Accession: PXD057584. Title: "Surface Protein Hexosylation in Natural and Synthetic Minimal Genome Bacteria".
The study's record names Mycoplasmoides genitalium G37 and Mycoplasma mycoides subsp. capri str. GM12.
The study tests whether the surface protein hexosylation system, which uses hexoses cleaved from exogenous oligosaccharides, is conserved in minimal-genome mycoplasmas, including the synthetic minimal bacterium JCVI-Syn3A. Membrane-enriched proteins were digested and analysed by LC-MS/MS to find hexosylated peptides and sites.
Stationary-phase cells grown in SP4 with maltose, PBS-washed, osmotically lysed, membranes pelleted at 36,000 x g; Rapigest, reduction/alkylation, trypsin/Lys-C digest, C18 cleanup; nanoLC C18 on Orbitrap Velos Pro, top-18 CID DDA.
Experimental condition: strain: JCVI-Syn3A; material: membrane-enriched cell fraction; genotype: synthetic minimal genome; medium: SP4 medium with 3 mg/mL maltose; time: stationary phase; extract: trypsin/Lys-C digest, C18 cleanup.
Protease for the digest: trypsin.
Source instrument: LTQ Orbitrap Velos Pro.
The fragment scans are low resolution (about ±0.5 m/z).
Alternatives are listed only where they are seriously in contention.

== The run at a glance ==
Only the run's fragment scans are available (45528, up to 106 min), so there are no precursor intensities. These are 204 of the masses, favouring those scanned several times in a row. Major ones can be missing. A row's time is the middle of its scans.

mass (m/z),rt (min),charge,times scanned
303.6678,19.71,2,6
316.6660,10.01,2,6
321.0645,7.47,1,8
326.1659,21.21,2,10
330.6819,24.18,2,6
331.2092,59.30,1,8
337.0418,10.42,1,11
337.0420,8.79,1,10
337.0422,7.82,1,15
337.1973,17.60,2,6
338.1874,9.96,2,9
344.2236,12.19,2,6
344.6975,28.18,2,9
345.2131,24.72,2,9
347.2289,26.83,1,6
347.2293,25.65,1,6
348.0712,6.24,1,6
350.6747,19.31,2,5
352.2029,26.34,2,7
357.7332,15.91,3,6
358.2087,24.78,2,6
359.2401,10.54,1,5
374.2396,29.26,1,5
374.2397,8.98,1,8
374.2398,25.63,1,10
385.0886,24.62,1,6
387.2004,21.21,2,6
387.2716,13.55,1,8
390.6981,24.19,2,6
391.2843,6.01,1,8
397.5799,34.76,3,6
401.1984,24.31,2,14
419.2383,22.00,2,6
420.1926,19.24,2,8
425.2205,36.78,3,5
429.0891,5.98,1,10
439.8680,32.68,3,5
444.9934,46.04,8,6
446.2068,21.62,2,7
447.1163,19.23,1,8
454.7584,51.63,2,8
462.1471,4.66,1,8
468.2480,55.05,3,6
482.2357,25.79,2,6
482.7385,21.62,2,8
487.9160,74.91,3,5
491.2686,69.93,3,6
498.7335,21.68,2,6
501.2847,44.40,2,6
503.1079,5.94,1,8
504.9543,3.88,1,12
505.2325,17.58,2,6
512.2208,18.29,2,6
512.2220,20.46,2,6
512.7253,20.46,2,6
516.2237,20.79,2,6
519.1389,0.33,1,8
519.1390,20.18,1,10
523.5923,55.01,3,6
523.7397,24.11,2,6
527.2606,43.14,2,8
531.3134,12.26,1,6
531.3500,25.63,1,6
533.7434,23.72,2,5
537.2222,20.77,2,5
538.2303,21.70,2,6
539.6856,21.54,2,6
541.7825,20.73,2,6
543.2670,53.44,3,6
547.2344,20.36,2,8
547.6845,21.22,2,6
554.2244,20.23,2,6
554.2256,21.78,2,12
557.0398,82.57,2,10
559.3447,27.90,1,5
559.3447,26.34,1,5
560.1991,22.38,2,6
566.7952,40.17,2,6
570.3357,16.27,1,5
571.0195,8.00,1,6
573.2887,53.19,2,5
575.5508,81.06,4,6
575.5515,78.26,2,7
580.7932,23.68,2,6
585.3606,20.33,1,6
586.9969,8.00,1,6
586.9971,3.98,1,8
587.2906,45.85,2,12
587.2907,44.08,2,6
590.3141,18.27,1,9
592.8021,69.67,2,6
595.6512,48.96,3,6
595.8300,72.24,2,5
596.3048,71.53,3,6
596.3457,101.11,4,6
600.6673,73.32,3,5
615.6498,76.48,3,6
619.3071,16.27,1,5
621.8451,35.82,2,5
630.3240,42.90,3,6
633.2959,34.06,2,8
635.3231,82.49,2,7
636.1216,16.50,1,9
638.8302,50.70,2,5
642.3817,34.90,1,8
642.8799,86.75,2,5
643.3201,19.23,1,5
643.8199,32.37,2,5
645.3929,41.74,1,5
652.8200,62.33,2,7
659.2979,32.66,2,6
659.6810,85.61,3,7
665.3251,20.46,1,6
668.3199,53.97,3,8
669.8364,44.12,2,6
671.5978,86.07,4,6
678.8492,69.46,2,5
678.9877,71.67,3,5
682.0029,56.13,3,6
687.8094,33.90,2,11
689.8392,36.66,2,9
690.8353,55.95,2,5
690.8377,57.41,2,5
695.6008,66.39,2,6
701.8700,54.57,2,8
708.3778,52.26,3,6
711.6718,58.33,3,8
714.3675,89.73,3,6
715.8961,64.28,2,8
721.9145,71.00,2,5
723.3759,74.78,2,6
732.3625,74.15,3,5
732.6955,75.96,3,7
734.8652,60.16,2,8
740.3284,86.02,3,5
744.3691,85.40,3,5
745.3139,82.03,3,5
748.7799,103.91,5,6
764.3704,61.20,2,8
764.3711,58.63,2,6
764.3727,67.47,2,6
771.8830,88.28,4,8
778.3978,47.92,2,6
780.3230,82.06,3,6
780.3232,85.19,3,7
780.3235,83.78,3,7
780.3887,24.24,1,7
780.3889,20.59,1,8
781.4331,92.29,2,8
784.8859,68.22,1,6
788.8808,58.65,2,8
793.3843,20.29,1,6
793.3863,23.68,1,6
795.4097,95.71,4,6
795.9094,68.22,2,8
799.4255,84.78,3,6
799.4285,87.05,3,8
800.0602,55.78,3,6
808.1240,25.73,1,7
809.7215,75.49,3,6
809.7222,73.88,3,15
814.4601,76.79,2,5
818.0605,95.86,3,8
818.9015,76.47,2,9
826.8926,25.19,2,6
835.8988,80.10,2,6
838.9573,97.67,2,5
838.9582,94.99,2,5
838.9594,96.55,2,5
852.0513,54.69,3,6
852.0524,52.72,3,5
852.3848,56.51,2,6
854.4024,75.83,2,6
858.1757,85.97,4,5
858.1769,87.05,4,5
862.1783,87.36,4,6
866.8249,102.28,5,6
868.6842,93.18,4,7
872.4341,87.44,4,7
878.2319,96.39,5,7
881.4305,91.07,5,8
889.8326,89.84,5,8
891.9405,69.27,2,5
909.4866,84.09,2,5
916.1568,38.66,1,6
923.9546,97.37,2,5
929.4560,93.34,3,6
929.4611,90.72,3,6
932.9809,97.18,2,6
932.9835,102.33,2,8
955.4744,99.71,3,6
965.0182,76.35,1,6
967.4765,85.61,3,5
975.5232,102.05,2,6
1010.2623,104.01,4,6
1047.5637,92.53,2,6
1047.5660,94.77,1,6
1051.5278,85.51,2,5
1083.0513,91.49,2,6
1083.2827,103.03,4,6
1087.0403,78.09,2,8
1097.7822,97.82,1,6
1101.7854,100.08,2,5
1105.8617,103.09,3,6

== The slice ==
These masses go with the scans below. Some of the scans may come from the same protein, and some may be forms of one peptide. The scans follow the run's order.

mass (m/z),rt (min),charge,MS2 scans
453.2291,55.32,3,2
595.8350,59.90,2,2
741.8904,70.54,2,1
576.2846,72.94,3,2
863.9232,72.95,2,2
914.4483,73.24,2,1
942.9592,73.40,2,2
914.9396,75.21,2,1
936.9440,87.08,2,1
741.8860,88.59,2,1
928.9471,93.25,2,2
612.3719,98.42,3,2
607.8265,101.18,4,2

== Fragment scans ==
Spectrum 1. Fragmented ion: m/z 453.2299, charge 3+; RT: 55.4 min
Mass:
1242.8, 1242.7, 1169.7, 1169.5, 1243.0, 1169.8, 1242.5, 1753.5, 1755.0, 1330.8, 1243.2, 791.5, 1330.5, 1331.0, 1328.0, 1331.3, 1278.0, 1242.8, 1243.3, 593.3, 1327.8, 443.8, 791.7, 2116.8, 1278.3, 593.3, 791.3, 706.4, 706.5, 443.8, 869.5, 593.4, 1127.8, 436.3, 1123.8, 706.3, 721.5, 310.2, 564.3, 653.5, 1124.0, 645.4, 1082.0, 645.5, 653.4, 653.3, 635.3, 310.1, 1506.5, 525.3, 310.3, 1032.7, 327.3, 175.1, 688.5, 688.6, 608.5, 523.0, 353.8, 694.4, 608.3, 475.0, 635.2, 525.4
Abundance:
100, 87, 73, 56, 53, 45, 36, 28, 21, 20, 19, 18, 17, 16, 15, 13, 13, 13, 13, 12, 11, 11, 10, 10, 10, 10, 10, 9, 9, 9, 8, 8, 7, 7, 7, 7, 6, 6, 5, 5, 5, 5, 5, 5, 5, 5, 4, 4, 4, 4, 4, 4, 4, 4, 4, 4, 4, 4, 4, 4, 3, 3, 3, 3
Matches: not identified

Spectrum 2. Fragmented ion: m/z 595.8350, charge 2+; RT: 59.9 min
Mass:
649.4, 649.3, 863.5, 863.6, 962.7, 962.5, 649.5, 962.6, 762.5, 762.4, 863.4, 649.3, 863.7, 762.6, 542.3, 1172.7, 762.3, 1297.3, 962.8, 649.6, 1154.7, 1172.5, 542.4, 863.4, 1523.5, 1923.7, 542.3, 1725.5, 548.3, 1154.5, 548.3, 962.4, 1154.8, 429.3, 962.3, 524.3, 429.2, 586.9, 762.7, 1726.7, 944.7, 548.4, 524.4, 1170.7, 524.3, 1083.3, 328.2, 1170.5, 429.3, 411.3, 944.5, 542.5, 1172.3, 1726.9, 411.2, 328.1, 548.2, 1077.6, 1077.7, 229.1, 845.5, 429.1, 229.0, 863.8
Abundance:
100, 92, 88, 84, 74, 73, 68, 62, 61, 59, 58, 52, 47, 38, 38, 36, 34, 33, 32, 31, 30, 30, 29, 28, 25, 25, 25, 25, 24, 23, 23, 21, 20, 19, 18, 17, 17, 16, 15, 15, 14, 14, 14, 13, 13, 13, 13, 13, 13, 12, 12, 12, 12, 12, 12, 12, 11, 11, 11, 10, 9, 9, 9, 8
Matches:
1. IDVTLTNSSLK: very high, 99%
Source protein: Phenylalanine--tRNA ligase alpha subunit (pheS, Q6MT17, Mycoplasma mycoides)
Fragment annotation: 548.3 -> y5; 649.4 -> y6 +T; 762.5 -> y7 +L; 863.5 -> y8 +T; 962.7 -> y9 +V; 1077.6 -> y10 +D; 229.1 -> b2 +ID; 328.2 -> b3 +V; 429.3 -> b4 +T; 542.3 -> b5 +L; 845.5 -> y8-H2O; 944.7 -> y9-H2O; 411.3 -> b4-H2O; 524.3 -> b5-H2O; 586.9 -> p-H2O++

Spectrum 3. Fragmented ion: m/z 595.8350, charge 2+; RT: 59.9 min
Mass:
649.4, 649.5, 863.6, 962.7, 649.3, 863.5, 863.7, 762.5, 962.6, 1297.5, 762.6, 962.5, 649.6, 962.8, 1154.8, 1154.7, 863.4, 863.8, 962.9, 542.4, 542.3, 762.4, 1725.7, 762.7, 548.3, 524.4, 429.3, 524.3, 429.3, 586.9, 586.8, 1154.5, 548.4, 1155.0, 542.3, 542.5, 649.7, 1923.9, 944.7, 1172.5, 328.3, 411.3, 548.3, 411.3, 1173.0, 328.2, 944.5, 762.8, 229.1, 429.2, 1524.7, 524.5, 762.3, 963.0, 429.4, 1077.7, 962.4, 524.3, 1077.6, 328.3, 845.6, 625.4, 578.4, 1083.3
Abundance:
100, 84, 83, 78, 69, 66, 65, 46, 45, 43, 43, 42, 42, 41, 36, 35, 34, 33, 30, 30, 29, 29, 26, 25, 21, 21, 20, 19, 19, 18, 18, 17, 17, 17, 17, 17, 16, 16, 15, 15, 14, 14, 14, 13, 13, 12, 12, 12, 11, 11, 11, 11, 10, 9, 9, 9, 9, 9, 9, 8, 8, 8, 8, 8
Same precursor as scan 2 and at about the same time. The peaks in common include that scan's b4, b5, y5, y6, y7, y8, y9 and y10.
Matches:
1. IDVTLTNSSLK: very high, 99%
Source protein: Phenylalanine--tRNA ligase alpha subunit (pheS, Q6MT17, Mycoplasma mycoides)
Fragment annotation: 548.3 -> y5; 649.4 -> y6 +T; 762.5 -> y7 +L; 863.6 -> y8 +T; 962.7 -> y9 +V; 1077.7 -> y10 +D; 229.1 -> b2 +ID; 328.3 -> b3 +V; 429.3 -> b4 +T; 542.4 -> b5 +L; 845.6 -> y8-H2O; 944.7 -> y9-H2O; 411.3 -> b4-H2O; 524.4 -> b5-H2O; 625.4 -> b6-H2O; 586.9 -> p-H2O++

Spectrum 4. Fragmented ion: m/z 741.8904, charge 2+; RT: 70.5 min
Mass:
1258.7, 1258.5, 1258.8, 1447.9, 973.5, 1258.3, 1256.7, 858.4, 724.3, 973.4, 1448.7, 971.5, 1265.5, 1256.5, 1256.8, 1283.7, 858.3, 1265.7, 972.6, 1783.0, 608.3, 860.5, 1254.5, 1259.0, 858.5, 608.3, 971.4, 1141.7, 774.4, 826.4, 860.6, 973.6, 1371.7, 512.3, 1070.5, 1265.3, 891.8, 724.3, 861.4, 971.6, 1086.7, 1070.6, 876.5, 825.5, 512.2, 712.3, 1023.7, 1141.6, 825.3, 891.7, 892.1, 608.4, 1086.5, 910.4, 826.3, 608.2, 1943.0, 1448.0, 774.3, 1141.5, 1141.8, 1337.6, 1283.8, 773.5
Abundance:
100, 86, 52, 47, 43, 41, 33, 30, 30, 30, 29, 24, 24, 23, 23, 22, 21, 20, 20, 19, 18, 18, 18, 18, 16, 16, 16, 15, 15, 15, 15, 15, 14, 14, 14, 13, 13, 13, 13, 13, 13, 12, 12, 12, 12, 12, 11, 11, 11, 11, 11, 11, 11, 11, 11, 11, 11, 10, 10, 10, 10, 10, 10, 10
Matches:
1. NNLAVISYGNVYR: moderate, 75%
Source protein: Phenylalanine--tRNA ligase alpha subunit (pheS, Q6MT17, Mycoplasma mycoides), if the peptide is right
Fragment annotation: 608.3 -> y5; 858.4 -> y7 +SY; 971.5 -> y8 +I; 1070.5 -> y9 +V; 1141.7 -> y10 +A; 1254.5 -> y11 +L; 512.3 -> b5; 712.3 -> b7 +IS

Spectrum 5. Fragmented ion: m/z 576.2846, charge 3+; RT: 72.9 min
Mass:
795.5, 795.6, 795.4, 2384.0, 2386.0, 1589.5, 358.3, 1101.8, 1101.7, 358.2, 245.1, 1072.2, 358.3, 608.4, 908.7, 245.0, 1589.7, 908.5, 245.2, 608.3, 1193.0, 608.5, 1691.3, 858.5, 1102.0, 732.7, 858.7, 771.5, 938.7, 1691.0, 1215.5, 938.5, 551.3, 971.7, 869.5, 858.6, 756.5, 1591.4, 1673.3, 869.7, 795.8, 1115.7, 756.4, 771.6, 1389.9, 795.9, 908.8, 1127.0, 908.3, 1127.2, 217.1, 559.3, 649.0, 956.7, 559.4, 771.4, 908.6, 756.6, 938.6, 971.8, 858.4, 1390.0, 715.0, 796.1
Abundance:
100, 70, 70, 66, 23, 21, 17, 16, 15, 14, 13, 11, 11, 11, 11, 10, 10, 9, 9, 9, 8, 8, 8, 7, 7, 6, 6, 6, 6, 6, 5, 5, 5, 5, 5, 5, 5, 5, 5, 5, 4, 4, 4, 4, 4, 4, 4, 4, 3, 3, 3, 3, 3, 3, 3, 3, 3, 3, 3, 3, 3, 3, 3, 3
Matches:
1. EDNNLAVISYGNVYR: moderate, 70%
Source protein: Phenylalanine--tRNA ligase alpha subunit (pheS, Q6MT17, Mycoplasma mycoides), if the peptide is right
Fragment annotation: 608.4 -> y5; 771.5 -> y6 +Y; 858.5 -> y7 +S; 971.7 -> y8 +I; 245.1 -> b2 +ED; 756.5 -> b7; 869.5 -> b8 +I; 956.7 -> b9 +S; 1389.9 -> b13; 938.7 -> b9-H2O; 1101.7 -> b10-H2O; 217.1 -> a2

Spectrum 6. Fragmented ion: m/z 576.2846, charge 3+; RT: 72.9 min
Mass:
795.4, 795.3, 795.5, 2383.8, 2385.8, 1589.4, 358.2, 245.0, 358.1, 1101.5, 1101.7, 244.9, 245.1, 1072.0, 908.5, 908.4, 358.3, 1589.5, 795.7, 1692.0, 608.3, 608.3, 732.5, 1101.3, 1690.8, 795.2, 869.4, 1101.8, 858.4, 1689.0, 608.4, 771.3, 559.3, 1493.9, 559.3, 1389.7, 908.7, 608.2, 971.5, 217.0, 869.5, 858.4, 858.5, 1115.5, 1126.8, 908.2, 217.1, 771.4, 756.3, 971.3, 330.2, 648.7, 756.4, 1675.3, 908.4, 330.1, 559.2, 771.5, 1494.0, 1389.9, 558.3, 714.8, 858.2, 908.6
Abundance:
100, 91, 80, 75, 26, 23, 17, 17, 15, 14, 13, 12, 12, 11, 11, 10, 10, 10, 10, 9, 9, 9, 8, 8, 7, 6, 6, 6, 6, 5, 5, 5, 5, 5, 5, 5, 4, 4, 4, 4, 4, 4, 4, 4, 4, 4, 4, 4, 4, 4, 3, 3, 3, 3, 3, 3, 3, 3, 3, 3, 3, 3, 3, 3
Matches:
1. EDNNLAVISYGNVYR: low, 50%
Source protein: Phenylalanine--tRNA ligase alpha subunit (pheS, Q6MT17, Mycoplasma mycoides), if the peptide is right
Fragment annotation: 608.3 -> y5; 771.3 -> y6 +Y; 858.4 -> y7 +S; 971.5 -> y8 +I; 245.0 -> b2 +ED; 756.3 -> b7; 869.4 -> b8 +I; 1389.7 -> b13; 1101.5 -> b10-H2O; 217.0 -> a2

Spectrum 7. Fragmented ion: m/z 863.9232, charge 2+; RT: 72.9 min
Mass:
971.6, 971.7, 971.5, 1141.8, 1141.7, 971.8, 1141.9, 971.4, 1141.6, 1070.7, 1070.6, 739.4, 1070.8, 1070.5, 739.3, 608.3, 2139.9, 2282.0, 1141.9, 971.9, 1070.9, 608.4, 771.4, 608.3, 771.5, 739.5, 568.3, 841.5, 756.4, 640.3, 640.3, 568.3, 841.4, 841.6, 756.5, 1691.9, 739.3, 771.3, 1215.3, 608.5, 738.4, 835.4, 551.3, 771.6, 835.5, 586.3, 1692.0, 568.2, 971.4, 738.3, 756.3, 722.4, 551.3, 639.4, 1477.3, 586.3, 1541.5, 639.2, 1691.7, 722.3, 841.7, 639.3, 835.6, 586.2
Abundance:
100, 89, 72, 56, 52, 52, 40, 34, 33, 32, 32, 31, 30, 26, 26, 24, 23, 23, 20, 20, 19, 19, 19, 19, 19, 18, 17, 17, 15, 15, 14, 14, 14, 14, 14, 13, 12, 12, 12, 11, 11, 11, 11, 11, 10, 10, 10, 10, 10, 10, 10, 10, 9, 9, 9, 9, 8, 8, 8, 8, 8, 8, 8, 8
Matches:
1. EDNNLAVISYGNVYR: high, 90%
Source protein: Phenylalanine--tRNA ligase alpha subunit (pheS, Q6MT17, Mycoplasma mycoides)
Fragment annotation: 551.3 -> y4; 608.3 -> y5 +G; 771.4 -> y6 +Y; 971.6 -> y8 +IS; 1070.7 -> y9 +V; 1141.8 -> y10 +A; 586.3 -> b5; 756.4 -> b7 +AV; 568.3 -> b5-H2O; 639.4 -> b6-H2O; 640.3 -> b6-NH3; 738.4 -> b7-H2O; 739.4 -> b7-NH3; 841.4 -> y7-NH3 or a8

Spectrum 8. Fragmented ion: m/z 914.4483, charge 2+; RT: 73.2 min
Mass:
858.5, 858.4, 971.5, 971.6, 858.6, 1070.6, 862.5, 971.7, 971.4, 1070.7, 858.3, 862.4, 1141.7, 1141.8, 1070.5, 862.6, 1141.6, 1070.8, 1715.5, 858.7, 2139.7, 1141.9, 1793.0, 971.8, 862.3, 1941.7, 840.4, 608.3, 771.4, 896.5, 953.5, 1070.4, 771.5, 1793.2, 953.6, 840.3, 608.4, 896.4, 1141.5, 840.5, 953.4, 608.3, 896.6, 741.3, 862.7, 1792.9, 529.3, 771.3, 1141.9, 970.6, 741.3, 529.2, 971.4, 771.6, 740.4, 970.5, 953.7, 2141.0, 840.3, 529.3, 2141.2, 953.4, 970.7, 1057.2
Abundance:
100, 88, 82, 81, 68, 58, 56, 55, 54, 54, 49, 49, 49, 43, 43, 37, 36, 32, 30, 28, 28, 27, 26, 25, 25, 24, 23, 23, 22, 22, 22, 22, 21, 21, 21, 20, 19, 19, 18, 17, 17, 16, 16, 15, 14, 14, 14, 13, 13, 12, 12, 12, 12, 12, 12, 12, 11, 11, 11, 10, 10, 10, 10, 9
Compared with scan 7, the neutral mass is about 101.05 Da heavier. The peaks in common include that scan's y5, y6, y8, y9 and y10.
Matches:
1. TEDNNLAVISYGNVYR: high, 90%
Source protein: Phenylalanine--tRNA ligase alpha subunit (pheS, Q6MT17, Mycoplasma mycoides)
Fragment annotation: 608.3 -> y5; 771.4 -> y6 +Y; 858.5 -> y7 +S; 971.5 -> y8 +I; 1070.6 -> y9 +V; 1141.7 -> y10 +A; 970.6 -> b9; 740.4 -> b7-H2O; 741.3 -> b7-NH3; 840.3 -> b8-NH3 or y7-H2O; 953.4 -> b9-NH3 or y8-H2O

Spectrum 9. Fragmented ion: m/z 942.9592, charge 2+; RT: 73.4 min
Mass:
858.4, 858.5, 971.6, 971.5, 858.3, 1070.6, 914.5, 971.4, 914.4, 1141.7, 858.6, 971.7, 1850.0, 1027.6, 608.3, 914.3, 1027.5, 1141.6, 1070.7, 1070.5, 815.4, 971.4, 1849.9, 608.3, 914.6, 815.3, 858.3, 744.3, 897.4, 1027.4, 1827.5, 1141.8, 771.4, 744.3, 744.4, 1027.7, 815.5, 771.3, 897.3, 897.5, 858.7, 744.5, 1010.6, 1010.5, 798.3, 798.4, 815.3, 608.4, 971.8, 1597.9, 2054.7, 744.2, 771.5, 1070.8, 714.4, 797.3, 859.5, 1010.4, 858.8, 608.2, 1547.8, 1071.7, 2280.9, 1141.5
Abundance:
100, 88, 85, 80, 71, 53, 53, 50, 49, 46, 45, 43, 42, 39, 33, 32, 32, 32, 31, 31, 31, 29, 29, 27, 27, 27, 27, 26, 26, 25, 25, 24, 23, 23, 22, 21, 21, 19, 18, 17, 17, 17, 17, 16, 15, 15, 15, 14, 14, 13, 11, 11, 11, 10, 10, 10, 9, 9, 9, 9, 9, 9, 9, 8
Matches:
1. [+57.0215]-TEDNNLAVISYGNVYR: very low, 35%
2. TE[+57.0215]DNNLAVISYGNVYR: very low, 25%
3. TED[+57.0215]NNLAVISYGNVYR: very low, 5%
Source protein: Phenylalanine--tRNA ligase alpha subunit (pheS, Q6MT17, Mycoplasma mycoides), if the peptide is right
Fragment annotation under the best match: 608.3 -> y5; 771.4 -> y6 +Y; 858.4 -> y7 +S; 971.6 -> y8 +I; 1070.6 -> y9 +V; 1141.7 -> y10 +A; 1597.9 -> y14; 744.3 -> b6; 815.4 -> b7 +A; 914.5 -> b8 +V; 1027.6 -> b9 +I; 1547.8 -> b14; 797.3 -> b7-H2O; 798.3 -> b7-NH3; 897.4 -> b8-NH3; 1010.6 -> b9-NH3

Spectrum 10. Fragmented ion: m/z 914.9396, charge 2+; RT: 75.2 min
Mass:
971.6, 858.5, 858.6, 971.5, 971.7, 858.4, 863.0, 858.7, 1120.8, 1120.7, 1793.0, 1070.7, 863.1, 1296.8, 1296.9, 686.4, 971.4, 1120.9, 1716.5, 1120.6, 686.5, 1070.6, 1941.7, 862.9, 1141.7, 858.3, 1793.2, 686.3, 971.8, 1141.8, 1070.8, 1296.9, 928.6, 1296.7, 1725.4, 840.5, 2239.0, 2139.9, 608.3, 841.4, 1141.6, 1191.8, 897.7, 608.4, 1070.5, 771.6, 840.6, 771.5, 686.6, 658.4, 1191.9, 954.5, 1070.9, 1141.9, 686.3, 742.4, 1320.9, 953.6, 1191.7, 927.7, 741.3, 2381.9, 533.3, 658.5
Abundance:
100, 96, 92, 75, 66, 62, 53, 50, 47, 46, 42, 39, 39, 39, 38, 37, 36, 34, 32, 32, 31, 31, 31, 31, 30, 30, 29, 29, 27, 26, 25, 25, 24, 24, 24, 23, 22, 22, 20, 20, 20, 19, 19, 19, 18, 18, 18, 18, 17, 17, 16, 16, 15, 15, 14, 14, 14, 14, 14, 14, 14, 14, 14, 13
Against scan 8, this peptide measures about 0.98 Da heavier. Shared peaks include scan 8's y5, y6, y7, y8, y9 and y10.
Matches:
1. TEDNN[+0.9840]LAVISYGNVYR: low, 50%
2. TEDN[+0.9840]NLAVISYGNVYR: very low, 35%
Source protein: Phenylalanine--tRNA ligase alpha subunit (pheS, Q6MT17, Mycoplasma mycoides)
Fragment annotation under the best match: 608.3 -> y5; 771.6 -> y6 +Y; 858.6 -> y7 +S; 971.6 -> y8 +I; 1070.7 -> y9 +V; 1141.7 -> y10 +A; 533.3 -> y4-H2O; 741.3 -> b7-H2O; 742.4 -> b7-NH3; 840.5 -> b8-H2O or y7-H2O; 953.6 -> b9-H2O or y8-H2O; 954.5 -> b9-NH3 or y8-NH3

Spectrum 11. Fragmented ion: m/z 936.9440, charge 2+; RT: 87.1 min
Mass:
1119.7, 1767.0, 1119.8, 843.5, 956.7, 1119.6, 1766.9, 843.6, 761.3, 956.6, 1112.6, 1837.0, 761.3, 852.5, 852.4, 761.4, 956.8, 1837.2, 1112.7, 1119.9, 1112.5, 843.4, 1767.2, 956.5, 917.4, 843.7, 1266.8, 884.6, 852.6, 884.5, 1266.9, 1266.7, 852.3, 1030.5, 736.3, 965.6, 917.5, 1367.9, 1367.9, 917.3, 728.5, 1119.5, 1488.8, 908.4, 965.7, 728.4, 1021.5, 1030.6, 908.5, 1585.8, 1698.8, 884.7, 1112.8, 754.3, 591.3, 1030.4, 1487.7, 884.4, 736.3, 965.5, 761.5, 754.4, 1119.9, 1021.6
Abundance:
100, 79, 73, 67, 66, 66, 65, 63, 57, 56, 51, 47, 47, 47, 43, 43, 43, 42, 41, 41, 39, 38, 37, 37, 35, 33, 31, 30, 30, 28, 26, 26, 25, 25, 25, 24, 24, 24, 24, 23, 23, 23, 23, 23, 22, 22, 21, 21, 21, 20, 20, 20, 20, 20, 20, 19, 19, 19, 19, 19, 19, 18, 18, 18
Matches:
1. DM[+15.9949]QDTFYLDNNLVLR: high, 90%
Source protein: Phenylalanine--tRNA ligase alpha subunit (pheS, Q6MT17, Mycoplasma mycoides)
Fragment annotation: 728.5 -> y6; 843.5 -> y7 +D; 956.7 -> y8 +L; 1119.7 -> y9 +Y; 1266.8 -> y10 +F; 1367.9 -> y11 +T; 754.3 -> b6; 917.4 -> b7 +Y; 1030.5 -> b8 +L; 1585.8 -> b13; 1698.8 -> b14 +L; 736.3 -> b6-H2O

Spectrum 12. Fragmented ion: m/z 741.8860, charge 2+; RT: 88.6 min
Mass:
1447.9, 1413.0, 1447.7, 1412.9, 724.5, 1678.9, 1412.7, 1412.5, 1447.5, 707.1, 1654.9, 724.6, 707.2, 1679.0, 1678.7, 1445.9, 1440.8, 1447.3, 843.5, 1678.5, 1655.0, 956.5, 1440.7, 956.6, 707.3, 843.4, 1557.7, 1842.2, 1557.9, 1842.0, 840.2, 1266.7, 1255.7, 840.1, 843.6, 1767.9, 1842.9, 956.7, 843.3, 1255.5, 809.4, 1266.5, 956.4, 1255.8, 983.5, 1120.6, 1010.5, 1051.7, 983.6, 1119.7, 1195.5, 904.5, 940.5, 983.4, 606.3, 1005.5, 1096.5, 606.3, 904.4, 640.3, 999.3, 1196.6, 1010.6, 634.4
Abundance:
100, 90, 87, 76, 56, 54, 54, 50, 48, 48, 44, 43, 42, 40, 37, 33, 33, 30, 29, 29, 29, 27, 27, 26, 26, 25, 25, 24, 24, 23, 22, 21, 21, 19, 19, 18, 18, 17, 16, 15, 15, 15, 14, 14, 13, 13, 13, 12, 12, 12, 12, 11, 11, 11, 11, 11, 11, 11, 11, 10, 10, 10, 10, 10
Against scan 11, the neutral mass is about 390.12 Da lighter. Recurring here: scan 11's y7, y8, y9 and y10. Shifted by that mass: scan 11's b8 to 640.3 (b5 here), b13 to 1195.5 (b10 here).
Matches:
1. DTFYLDNNLVLR: low, 60%
Source protein: Phenylalanine--tRNA ligase alpha subunit (pheS, Q6MT17, Mycoplasma mycoides), if the peptide is right
Fragment annotation: 843.5 -> y7; 956.5 -> y8 +L; 1119.7 -> y9 +Y; 1266.7 -> y10 +F; 640.3 -> b5; 983.5 -> b8 +DNN; 1096.5 -> b9 +L; 1195.5 -> b10 +V; 1196.6 -> b10 M+1

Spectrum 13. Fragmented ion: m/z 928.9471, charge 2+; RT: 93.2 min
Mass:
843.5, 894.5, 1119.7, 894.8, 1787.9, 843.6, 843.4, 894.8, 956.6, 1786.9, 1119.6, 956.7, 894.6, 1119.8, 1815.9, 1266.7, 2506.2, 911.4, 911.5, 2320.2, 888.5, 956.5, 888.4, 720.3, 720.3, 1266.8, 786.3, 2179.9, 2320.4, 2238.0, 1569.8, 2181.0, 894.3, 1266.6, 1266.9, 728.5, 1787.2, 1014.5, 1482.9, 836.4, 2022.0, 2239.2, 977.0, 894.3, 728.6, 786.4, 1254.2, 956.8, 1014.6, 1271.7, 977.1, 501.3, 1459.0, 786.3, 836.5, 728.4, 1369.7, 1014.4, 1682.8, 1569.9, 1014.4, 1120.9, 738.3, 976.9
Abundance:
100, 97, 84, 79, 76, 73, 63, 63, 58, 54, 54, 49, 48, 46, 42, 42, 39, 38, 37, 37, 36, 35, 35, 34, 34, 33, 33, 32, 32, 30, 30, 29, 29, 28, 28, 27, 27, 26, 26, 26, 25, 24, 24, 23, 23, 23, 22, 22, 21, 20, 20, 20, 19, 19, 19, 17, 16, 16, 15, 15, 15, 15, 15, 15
Compared with scan 11, this peptide measures about 15.99 Da lighter. Recurring here: that scan's y6, y7, y8, y9 and y10. Shifted by that mass: scan 11's b6 to 738.3, b8 to 1014.5, b13 to 1569.8, b14 to 1682.8.
Matches:
1. DMQDTFYLDNNLVLR: high, 90%
Source protein: Phenylalanine--tRNA ligase alpha subunit (pheS, Q6MT17, Mycoplasma mycoides)
Fragment annotation: 728.5 -> y6; 843.5 -> y7 +D; 956.6 -> y8 +L; 1119.7 -> y9 +Y; 1266.7 -> y10 +F; 1482.9 -> y12 +DT; 738.3 -> b6; 1014.5 -> b8 +YL; 1569.8 -> b13; 1682.8 -> b14 +L; 720.3 -> b6-H2O

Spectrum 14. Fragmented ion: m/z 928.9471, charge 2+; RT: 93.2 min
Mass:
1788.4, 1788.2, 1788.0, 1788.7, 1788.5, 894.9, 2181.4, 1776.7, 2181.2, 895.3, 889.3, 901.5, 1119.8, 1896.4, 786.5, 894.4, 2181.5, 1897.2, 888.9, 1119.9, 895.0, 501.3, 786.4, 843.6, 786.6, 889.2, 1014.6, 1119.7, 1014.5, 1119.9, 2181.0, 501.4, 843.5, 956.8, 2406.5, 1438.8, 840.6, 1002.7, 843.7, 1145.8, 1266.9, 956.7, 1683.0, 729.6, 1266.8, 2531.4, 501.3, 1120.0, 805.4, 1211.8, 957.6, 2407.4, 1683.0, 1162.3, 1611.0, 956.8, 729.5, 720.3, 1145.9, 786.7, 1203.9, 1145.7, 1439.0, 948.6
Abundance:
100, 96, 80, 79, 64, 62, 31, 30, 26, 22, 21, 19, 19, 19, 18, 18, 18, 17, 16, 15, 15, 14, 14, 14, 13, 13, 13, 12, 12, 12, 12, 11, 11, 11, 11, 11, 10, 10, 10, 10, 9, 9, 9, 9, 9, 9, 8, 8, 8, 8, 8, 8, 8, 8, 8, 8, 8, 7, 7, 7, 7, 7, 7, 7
The same precursor as scan 13 and at about the same time. Shared peaks include scan 13's b8, b14, y7, y8, y9 and y10.
Matches:
1. DMQDTFYLDNNLVLR: high, 90%
Source protein: Phenylalanine--tRNA ligase alpha subunit (pheS, Q6MT17, Mycoplasma mycoides)
Fragment annotation: 843.6 -> y7; 956.8 -> y8 +L; 1119.8 -> y9 +Y; 1266.9 -> y10 +F; 1611.0 -> y13 +QDT; 901.5 -> b7; 1014.6 -> b8 +L; 1683.0 -> b14; 720.3 -> b6-H2O

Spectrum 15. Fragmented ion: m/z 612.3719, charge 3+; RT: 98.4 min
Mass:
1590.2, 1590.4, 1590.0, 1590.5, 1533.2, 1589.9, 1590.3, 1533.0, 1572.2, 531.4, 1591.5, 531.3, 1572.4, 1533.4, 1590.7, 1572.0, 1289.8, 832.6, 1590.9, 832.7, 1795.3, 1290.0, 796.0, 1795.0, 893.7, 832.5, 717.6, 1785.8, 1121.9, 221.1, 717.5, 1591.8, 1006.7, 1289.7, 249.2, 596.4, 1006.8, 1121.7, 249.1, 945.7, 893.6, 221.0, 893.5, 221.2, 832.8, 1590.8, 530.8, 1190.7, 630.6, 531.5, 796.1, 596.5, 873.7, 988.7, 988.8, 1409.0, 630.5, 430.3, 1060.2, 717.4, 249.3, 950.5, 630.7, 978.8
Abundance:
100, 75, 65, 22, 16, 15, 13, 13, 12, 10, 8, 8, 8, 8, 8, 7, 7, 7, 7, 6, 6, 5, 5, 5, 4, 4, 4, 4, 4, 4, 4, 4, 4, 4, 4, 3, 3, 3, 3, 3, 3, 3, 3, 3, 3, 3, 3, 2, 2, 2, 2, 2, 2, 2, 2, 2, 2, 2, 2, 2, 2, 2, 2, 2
Matches: no peptide assigned

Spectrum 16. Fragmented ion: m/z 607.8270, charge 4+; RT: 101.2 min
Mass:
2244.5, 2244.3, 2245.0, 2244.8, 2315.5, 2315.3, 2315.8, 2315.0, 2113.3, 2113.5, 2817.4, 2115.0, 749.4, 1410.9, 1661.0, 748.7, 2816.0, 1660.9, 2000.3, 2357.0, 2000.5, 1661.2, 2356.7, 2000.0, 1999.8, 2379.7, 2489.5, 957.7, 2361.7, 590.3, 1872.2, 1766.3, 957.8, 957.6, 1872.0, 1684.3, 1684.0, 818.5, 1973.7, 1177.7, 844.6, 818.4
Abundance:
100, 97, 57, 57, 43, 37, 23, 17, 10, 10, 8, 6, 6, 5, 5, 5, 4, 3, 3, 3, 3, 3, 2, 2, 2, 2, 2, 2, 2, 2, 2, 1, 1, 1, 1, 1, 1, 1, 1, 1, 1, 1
Matches:
1. IAMLKFNISNIRNFYENNVK: high, 90%
Source protein: Phenylalanine--tRNA ligase alpha subunit (pheS, Q6MT17, Mycoplasma mycoides)
Fragment annotation: 1410.9 -> y11; 1872.2 -> y15; 2000.3 -> y16 +K; 2113.3 -> y17 +L; 2244.5 -> y18 +M; 2315.5 -> y19 +A; 818.5 -> b7; 748.7 -> y6-H2O

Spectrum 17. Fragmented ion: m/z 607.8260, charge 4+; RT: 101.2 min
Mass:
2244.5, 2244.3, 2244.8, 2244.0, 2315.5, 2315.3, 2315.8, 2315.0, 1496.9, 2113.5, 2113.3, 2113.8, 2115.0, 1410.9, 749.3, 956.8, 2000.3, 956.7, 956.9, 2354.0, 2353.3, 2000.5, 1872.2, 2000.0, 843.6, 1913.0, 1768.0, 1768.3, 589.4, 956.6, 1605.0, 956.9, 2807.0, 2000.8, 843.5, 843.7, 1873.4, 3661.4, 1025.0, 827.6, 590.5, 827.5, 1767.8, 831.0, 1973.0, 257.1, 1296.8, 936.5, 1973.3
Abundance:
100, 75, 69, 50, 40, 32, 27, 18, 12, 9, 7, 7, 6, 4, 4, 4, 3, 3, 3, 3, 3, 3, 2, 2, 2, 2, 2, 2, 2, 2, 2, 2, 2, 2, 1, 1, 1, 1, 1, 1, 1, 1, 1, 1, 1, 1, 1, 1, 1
Same precursor as scan 16 and at about the same time. The peaks in common include that scan's y11, y15, y16, y17, y18 and y19.
Matches:
1. IAMLKFNISNIRNFYENNVK: high, 90%
Source protein: Phenylalanine--tRNA ligase alpha subunit (pheS, Q6MT17, Mycoplasma mycoides)
Fragment annotation: 1296.8 -> y10; 1410.9 -> y11 +N; 1872.2 -> y15; 2000.3 -> y16 +K; 2113.5 -> y17 +L; 2244.5 -> y18 +M; 2315.5 -> y19 +A; 1873.4 -> y15 M+1

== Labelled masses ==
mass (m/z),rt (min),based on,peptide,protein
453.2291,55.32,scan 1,unlabelled,-
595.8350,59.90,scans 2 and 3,IDVTLTNSSLK,pheS
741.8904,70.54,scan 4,NNLAVISYGNVYR (uncertain),"pheS, if the peptide is right"
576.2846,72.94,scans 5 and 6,EDNNLAVISYGNVYR (uncertain),"pheS, if the peptide is right"
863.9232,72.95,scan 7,EDNNLAVISYGNVYR,pheS
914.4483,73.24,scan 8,TEDNNLAVISYGNVYR,pheS
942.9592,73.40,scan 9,[+57.0215]-TEDNNLAVISYGNVYR (only a guess),"pheS, if the peptide is right"
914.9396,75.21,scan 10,TEDNN[+0.9840]LAVISYGNVYR (site uncertain),pheS
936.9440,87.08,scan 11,DM[+15.9949]QDTFYLDNNLVLR,pheS
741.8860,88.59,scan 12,DTFYLDNNLVLR (uncertain),"pheS, if the peptide is right"
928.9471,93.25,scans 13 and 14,DMQDTFYLDNNLVLR,pheS
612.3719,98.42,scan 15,unlabelled,-
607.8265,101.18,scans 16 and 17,IAMLKFNISNIRNFYENNVK,pheS

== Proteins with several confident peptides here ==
- Scans 2, 3, 7, 8, 10, 11, 13, 14, 16 and 17: 5 peptides of Phenylalanine--tRNA ligase alpha subunit (pheS, Q6MT17, Mycoplasma mycoides). These scans cover residues 93-103, 154-168, 187-202 and 321-340 of its 350 residues. Scans 4, 5, 6, 9 and 12 may belong here too.